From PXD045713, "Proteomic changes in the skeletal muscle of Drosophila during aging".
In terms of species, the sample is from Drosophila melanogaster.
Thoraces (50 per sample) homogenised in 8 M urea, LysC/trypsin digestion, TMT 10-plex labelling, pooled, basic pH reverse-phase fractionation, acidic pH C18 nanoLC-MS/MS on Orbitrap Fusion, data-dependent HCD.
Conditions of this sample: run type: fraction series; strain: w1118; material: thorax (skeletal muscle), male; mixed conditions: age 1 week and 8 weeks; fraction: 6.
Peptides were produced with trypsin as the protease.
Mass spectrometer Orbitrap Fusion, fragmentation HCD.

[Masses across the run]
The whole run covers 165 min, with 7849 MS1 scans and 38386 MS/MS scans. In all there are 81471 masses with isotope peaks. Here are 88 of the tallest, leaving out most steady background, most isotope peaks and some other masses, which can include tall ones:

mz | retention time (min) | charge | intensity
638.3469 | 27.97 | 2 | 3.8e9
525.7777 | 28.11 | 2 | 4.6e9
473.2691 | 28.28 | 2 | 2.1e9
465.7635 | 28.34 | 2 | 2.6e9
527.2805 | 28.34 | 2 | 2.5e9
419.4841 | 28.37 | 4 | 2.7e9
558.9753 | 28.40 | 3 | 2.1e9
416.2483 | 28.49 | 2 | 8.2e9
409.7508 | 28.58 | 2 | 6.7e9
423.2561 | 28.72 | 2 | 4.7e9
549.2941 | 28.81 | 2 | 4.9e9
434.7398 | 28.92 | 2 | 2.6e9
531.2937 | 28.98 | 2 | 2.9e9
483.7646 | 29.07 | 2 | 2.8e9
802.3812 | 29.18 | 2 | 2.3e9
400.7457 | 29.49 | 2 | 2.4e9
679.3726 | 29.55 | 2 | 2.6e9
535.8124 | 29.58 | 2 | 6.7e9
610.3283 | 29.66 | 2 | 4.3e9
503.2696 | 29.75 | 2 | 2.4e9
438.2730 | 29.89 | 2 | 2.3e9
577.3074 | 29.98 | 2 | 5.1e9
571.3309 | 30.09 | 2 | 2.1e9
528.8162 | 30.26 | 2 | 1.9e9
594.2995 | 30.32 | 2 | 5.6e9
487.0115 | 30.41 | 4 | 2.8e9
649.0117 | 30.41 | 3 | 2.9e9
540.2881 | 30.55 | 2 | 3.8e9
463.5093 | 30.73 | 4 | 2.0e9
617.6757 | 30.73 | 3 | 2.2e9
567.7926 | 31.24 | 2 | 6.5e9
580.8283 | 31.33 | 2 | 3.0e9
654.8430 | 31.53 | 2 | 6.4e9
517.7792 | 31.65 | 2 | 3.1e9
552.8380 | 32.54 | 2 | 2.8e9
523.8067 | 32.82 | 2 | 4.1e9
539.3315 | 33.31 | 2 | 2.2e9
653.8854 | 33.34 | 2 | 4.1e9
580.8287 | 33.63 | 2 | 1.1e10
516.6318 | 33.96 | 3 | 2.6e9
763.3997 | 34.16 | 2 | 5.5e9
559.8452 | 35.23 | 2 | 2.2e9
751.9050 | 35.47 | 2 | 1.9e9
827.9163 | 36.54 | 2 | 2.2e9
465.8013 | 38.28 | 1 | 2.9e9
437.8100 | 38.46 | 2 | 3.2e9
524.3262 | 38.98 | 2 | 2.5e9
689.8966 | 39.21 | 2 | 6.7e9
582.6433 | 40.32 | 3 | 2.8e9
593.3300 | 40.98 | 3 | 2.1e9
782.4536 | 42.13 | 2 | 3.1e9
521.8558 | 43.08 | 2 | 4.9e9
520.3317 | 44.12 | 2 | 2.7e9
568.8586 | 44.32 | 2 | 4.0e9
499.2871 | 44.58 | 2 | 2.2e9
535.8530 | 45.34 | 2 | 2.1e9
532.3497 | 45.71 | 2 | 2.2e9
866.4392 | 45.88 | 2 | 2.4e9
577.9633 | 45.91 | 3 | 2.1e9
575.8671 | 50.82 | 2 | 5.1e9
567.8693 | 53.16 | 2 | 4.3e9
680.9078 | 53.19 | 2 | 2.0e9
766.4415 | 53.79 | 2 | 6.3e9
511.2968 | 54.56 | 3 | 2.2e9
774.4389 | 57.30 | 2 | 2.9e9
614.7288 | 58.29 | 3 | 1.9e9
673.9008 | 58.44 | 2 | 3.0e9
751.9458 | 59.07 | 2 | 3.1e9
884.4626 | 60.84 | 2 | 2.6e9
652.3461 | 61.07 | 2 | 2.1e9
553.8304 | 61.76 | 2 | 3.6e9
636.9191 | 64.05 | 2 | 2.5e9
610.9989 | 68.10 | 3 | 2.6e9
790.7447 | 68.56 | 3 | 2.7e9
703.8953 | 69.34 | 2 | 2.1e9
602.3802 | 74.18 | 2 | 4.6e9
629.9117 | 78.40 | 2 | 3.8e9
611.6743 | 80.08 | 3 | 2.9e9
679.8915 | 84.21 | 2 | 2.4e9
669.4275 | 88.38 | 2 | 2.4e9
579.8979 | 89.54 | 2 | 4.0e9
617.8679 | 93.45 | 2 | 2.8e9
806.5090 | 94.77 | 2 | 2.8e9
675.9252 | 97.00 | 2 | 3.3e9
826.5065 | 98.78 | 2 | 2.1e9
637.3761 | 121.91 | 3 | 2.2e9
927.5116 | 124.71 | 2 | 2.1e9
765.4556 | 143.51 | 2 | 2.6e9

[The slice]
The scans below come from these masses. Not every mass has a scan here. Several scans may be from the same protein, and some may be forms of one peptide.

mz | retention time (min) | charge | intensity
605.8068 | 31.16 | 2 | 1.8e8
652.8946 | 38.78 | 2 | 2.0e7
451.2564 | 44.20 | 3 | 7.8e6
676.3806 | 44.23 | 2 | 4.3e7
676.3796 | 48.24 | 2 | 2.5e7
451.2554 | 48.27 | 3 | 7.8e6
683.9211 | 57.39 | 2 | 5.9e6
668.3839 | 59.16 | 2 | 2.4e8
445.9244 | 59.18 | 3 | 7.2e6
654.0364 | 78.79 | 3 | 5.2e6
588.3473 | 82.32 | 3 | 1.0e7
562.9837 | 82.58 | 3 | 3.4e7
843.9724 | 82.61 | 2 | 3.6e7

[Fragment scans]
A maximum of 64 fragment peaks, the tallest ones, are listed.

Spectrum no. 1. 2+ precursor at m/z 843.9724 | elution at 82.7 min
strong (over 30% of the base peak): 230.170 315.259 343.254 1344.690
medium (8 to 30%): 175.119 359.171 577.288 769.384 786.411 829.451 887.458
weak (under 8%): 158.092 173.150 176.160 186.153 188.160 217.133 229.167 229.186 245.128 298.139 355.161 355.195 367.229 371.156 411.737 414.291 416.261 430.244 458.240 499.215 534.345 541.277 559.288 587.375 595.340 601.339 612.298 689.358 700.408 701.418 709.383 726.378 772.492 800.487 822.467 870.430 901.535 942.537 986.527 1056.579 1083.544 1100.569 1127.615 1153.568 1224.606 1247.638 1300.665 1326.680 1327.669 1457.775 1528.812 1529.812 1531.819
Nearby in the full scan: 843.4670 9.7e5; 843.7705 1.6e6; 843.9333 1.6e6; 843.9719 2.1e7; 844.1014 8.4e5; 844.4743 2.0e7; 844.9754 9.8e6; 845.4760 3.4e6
First choice: (+229.16)-IPFNVTPGSEQIR - almost certain, 99%
Source protein: Aconitate hydratase, mitochondrial (mAcon1, Q9VIE8)
Peak annotations:
ion	m/z
y1-NH3	158.092
y1	175.119
internal PF-CO	217.133
intact tag	230.170
internal PF	245.128
a1	315.259
b1	343.254
internal VTPG	355.195
internal PFN	359.171
internal PGSE	371.156
y3	416.261
internal PFNV	458.240
internal PGSEQ	499.215
internal PFNVT	559.288
b3	587.375
internal PGSEQI	612.298
y6	689.358
b4	701.418
y7-NH3	769.384
a5	772.492
y7	786.411
b5	800.487
y8-NH3	870.430
y8	887.458
b6	901.535
y9	986.527
y10-NH3	1083.544
y10	1100.569
y11	1247.638
y12-H2O	1326.680
y12-NH3	1327.669
y12	1344.690

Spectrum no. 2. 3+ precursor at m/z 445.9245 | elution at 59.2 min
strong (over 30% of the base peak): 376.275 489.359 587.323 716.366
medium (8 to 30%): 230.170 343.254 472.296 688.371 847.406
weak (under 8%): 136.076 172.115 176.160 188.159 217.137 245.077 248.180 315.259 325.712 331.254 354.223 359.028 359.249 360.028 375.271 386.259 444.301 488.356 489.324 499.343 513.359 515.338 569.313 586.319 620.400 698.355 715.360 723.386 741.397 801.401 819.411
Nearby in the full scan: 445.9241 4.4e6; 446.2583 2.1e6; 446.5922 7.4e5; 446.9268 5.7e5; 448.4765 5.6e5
First choice: (+229.16)-LEDEMIK(+229.16) - almost certain, 99%
Source protein: IP16008p (CG4898-RF, Q058U3)
Peak annotations:
ion	m/z
intact tag	230.170
internal ED	245.077
a1	315.259
b1	343.254
y1-NH3	359.249
y1	376.275
a2	444.301
b2	472.296
y2	489.359
b3-H2O	569.313
b3	587.323
y3	620.400
a4	688.371
b4-H2O	698.355
b4	716.366
a5	819.411
b5	847.406

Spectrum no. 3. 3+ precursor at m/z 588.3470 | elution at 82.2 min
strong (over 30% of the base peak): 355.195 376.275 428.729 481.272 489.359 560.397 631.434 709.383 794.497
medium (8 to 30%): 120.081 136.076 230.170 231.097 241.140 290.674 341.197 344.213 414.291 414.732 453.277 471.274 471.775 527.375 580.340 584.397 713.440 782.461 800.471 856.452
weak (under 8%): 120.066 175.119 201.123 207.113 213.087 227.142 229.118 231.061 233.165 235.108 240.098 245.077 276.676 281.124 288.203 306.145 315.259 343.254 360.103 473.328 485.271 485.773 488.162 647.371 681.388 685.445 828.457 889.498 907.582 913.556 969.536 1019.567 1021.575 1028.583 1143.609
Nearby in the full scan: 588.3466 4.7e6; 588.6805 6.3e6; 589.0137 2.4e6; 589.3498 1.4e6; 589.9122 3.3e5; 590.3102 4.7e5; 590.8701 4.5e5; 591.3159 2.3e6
First choice: (+229.16)-NHVEFIYAALK(+229.16) - almost certain, 99%
Source protein: Evolutionarily conserved signaling intermediate in Toll pathway, mitochondrial (ECSIT, Q9U6M0)
Peak annotations:
ion	m/z
imm. F	120.081
imm. Y	136.076
internal VE-CO	201.123
internal YA-CO	207.113
internal VE	229.118
intact tag	230.170
internal YA	235.108
b2++	241.140
b3++	290.674
internal YAA	306.145
b1	344.213
b4++	355.195
y1	376.275
b5++	428.729
a2	453.277
b2	481.272
b6++	485.271
b6++ isotope	485.773
y2	489.359
y3	560.397
b3	580.340
y4	631.434
a4	681.388
b4	709.383
y5	794.497
a5	828.457
b5	856.452
y6	907.582
b6	969.536

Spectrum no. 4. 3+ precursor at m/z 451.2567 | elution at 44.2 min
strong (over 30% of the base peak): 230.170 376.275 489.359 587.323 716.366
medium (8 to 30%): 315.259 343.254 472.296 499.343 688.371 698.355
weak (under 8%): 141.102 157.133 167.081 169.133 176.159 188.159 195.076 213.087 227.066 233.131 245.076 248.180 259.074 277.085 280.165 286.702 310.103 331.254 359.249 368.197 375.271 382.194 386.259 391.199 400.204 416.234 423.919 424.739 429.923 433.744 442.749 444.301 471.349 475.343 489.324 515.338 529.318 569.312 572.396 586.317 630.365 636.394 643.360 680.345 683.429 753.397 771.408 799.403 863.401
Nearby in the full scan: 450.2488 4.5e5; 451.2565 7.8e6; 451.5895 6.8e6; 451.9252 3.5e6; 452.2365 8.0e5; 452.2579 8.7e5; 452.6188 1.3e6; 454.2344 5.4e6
Against scan 2, this peptide measures about 16.00 Da heavier. The peaks in common include scan 2's b1, b2, b3, b4, y1 and y2. Moved by the same mass: scan 2's b5 to 863.401, y3 to 636.394.
First choice: (+229.16)-LEDEM(+15.99)IK(+229.16) - almost certain, 98%
Source protein: IP16008p (CG4898-RF, Q058U3)
Peak annotations:
ion	m/z
internal ED-H2O	227.066
intact tag	230.170
internal ED	245.076
internal EM(+15.99)-H2O	259.074
internal EM(+15.99)	277.085
a1	315.259
b1	343.254
y1-NH3	359.249
y1	376.275
precursor-CH4SO+++	429.923
a2	444.301
y2-H2O	471.349
b2	472.296
y2	489.359
b3-H2O	569.312
y3-CH4SO	572.396
b3	587.323
y3	636.394
a4	688.371
b4-H2O	698.355
b4	716.366
b5-CH4SO	799.403
b5	863.401

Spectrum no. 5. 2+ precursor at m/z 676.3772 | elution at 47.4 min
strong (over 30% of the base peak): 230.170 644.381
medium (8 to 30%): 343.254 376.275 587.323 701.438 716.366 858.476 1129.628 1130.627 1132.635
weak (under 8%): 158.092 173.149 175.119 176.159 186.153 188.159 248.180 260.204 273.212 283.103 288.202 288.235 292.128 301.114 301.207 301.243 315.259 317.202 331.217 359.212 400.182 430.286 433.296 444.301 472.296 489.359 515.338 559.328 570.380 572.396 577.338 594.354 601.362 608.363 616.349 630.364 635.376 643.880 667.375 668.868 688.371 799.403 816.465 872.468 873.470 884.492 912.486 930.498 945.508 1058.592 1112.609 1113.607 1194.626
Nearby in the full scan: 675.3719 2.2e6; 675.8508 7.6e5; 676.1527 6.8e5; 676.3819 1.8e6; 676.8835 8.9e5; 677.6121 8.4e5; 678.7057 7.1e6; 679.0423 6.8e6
Same neutral mass as scan 4, at another charge, but 3 min later. Shared peaks include scan 4's b1, b2, b3, b4, y1 and y2.
First choice: (+229.16)-LEDEM(+15.99)IK(+229.16) - highly likely, 90%
Source protein: IP16008p (CG4898-RF, Q058U3)
Peak annotations:
ion	m/z
intact tag	230.170
a1	315.259
b1	343.254
y1	376.275
a2	444.301
b2	472.296
y2	489.359
a3	559.328
y3-CH4SO	572.396
b3	587.323
precursor-CH4SO++	644.381
precursor-H2O++	667.375
a4	688.371
y4-CH4SO	701.438
b4	716.366
b5-CH4SO	799.403
y5-CH4SO	816.465
b6-CH4SO	912.486
y6-CH4SO	945.508

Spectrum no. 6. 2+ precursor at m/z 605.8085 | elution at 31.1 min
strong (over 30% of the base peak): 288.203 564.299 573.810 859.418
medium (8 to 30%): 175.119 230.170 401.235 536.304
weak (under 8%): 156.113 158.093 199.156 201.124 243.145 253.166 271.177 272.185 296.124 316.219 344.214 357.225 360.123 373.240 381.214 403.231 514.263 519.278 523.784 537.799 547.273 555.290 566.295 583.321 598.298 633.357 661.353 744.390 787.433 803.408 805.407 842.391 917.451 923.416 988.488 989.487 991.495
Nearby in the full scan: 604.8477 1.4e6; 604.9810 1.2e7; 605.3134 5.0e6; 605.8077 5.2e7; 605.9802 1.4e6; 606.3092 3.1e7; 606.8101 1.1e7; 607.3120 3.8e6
First choice: (+229.16)-NGYPM(+15.99)DIR - almost certain, 99%
Source protein: Aconitate hydratase, mitochondrial (mAcon1, Q9VIE8)
Peak annotations:
ion	m/z
y1-NH3	158.093
y1	175.119
intact tag	230.170
y2-NH3	271.177
y2	288.203
a1	316.219
b1	344.214
internal PM(+15.99)D	360.123
a2	373.240
b2	401.235
y3	403.231
a3	536.304
b3-NH3	547.273
b3	564.299
precursor-CH4SO++	573.810
y5-CH4SO	583.321
a4	633.357
b4	661.353
b5-CH4SO	744.390
y7-CH4SO	803.408
b6-CH4SO	859.418
b6	923.416

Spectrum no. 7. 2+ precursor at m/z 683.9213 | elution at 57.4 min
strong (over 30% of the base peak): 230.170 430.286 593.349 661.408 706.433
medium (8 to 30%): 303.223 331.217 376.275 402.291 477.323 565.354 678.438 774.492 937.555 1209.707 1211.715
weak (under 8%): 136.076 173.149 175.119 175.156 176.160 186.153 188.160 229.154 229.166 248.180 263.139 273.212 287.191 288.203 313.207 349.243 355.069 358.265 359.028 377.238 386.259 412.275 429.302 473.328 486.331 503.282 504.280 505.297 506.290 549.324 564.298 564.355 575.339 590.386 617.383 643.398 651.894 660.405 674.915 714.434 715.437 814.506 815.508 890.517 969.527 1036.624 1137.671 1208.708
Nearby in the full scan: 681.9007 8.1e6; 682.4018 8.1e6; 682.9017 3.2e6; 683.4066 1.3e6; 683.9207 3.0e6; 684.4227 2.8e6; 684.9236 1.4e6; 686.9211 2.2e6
First choice: (+229.16)-TVYLPSTK(+229.16) - almost certain, 99%
Source protein: TBC1 domain family member 30 (blobby, A0A0B4LH08)
Peak annotations:
ion	m/z
imm. Y	136.076
intact tag	230.170
internal VY	263.139
a1	303.223
b1	331.217
y1-H2O	358.265
y1	376.275
a2	402.291
b2-H2O	412.275
b2	430.286
y2	477.323
y3	564.355
a3	565.354
b3-H2O	575.339
b3	593.349
y4-H2O	643.398
y4	661.408
precursor-H2O++	674.915
a4	678.438
b4	706.433
y5	774.492
b6	890.517
y6	937.555
y7	1036.624

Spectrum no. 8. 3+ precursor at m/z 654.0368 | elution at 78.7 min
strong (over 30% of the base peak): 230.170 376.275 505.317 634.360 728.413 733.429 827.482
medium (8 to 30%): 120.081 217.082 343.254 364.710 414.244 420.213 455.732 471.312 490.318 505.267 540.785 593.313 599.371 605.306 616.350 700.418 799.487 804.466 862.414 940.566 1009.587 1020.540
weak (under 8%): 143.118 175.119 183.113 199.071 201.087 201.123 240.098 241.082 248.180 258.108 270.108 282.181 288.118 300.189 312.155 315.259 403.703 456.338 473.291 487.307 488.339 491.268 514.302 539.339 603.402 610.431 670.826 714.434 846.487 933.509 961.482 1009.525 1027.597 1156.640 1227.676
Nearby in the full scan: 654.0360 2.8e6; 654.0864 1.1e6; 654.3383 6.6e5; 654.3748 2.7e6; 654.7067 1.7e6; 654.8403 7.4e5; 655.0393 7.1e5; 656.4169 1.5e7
First choice: (+229.16)-IQQEVISEAVEEK(+229.16) - almost certain, 99%
Source protein: TBC1 domain family member 30 (blobby, A0A0B4LH08)
Peak annotations:
ion	m/z
internal IS-H2O	183.113
internal SE-H2O	199.071
internal EA	201.087
internal IS	201.123
internal SE	217.082
intact tag	230.170
internal QE-H2O	240.098
internal QE	258.108
internal SEA-H2O	270.108
internal VIS-H2O	282.181
internal SEA	288.118
internal VIS	300.189
a1	315.259
b1	343.254
y1	376.275
b2	471.312
y2-H2O	487.307
y2	505.317
b3	599.371
y3-H2O	616.350
y3	634.360
a4	700.418
b4	728.413
y4	733.429
a5	799.487
y5	804.466
b5	827.482
y6	933.509
b6	940.566
b7-H2O	1009.587
y7	1020.540
b7	1027.597
b8	1156.640
b9	1227.676

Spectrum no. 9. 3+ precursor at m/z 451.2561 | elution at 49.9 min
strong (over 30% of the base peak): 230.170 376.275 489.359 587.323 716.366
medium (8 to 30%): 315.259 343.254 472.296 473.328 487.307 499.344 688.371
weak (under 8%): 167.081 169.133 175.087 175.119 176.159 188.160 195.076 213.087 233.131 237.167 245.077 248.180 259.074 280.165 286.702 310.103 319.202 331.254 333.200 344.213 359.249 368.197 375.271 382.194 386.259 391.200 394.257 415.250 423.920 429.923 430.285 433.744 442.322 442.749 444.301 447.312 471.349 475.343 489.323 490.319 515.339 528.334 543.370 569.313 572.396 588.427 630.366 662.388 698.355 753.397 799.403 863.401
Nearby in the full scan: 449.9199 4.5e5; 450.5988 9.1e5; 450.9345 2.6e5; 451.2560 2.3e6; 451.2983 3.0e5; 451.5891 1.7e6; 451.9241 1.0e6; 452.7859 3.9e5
The same precursor as scan 4, but 6 min later. Shared peaks include scan 4's b1, b2, b3, b4, b5, y1 and y2.
First choice: (+229.16)-LEDEM(+15.99)IK(+229.16) - almost certain, 99%
Source protein: IP16008p (CG4898-RF, Q058U3)
Peak annotations:
ion	m/z
intact tag	230.170
internal ED	245.077
a1	315.259
b1	343.254
y1-NH3	359.249
y1	376.275
precursor-CH4SO+++	429.923
a2	444.301
y2-H2O	471.349
b2	472.296
y2	489.359
b3-H2O	569.313
y3-CH4SO	572.396
b3	587.323
a4	688.371
b4-H2O	698.355
b4	716.366
b5-CH4SO	799.403
b5	863.401

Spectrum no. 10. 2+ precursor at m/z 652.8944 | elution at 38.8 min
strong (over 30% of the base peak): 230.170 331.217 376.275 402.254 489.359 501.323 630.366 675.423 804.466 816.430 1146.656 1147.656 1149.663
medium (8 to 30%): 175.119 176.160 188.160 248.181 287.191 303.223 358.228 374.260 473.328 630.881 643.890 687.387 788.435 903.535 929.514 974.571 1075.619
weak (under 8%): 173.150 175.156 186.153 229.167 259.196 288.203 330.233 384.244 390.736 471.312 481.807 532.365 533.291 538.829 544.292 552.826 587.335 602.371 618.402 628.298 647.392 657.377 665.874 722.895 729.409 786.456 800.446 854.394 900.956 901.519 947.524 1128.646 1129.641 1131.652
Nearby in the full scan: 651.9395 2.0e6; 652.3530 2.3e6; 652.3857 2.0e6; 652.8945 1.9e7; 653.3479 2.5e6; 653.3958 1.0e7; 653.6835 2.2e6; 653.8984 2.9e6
First choice: (+229.16)-TALDGELK(+229.16) - almost certain, 99%
Source protein: Protein kintoun (Nop17l, Q0E9G3)
Peak annotations:
ion	m/z
intact tag	230.170
a1	303.223
b1	331.217
a2	374.260
y1	376.275
b2-H2O	384.244
b2	402.254
y2	489.359
a4	602.371
y3	618.402
b4	630.366
precursor-H2O++	643.890
y4	675.423
b5	687.387
a6	788.435
b6	816.430
a7	901.519
y6	903.535
b7	929.514
y7	974.571

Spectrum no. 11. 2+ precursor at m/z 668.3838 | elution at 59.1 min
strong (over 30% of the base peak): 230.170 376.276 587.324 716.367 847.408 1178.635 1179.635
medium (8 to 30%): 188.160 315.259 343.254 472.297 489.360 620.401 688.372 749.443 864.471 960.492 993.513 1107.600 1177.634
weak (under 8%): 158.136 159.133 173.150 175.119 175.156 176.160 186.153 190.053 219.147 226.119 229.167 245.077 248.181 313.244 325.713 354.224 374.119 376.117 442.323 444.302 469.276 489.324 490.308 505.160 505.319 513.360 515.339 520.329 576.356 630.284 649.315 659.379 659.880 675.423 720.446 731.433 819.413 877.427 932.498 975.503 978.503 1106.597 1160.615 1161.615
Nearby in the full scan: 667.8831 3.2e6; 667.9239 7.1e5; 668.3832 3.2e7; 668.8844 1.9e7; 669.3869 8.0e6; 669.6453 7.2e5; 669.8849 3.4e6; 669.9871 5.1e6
The same neutral mass as scan 2, at another charge and at about the same time. The peaks in common include scan 2's b1, b2, b3, b4, b5, y1, y2 and y3.
First choice: (+229.16)-LEDEMIK(+229.16) - almost certain, 99%
Source protein: IP16008p (CG4898-RF, Q058U3)
Peak annotations:
ion	m/z
intact tag	230.170
internal ED	245.077
a1	315.259
b1	343.254
internal EDE	374.119
internal DEM	376.117
y1	376.276
a2	444.302
b2	472.297
y2	489.360
internal EDEM	505.160
b3	587.324
y3	620.401
precursor-H2O++	659.379
precursor-H2O++ isotope	659.880
a4	688.372
b4	716.367
y4-H2O	731.433
y4	749.443
a5	819.413
b5	847.408
y5	864.471
a6	932.498
b6	960.492
y6-H2O	975.503
y6	993.513

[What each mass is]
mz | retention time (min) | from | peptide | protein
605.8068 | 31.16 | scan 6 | (+229.16)-NGYPM(+15.99)DIR | mAcon1
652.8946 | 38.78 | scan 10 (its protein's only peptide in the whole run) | (+229.16)-TALDGELK(+229.16) | Nop17l (rests on one peptide)
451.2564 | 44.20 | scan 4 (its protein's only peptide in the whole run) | (+229.16)-LEDEM(+15.99)IK(+229.16) | IP16008p (Q058U3) (rests on one peptide)
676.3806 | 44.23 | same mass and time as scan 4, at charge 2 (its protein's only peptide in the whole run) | (+229.16)-LEDEM(+15.99)IK(+229.16) | IP16008p (Q058U3) (rests on one peptide)
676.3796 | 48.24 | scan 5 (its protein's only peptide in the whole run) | (+229.16)-LEDEM(+15.99)IK(+229.16) | IP16008p (Q058U3) (rests on one peptide)
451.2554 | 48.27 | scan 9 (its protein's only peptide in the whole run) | (+229.16)-LEDEM(+15.99)IK(+229.16) | IP16008p (Q058U3) (rests on one peptide)
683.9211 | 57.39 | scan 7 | (+229.16)-TVYLPSTK(+229.16) | blobby
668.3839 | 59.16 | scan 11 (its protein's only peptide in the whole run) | (+229.16)-LEDEMIK(+229.16) | IP16008p (Q058U3) (rests on one peptide)
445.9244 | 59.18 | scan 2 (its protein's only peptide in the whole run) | (+229.16)-LEDEMIK(+229.16) | IP16008p (Q058U3) (rests on one peptide)
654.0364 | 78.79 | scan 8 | (+229.16)-IQQEVISEAVEEK(+229.16) | blobby
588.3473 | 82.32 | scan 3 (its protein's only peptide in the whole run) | (+229.16)-NHVEFIYAALK(+229.16) | ECSIT (rests on one peptide)
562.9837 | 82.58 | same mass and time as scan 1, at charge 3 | (+229.16)-IPFNVTPGSEQIR | mAcon1
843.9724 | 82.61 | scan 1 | (+229.16)-IPFNVTPGSEQIR | mAcon1

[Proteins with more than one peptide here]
- Scans 1 and 6: 2 peptides of Aconitate hydratase, mitochondrial (mAcon1, Q9VIE8). These scans cover residues 379-386 and 420-432 of its 787 residues.
- Scans 7 and 8: 2 peptides of TBC1 domain family member 30 (blobby, A0A0B4LH08). These scans cover residues 1539-1551 and 2244-2251 of its 3213 residues.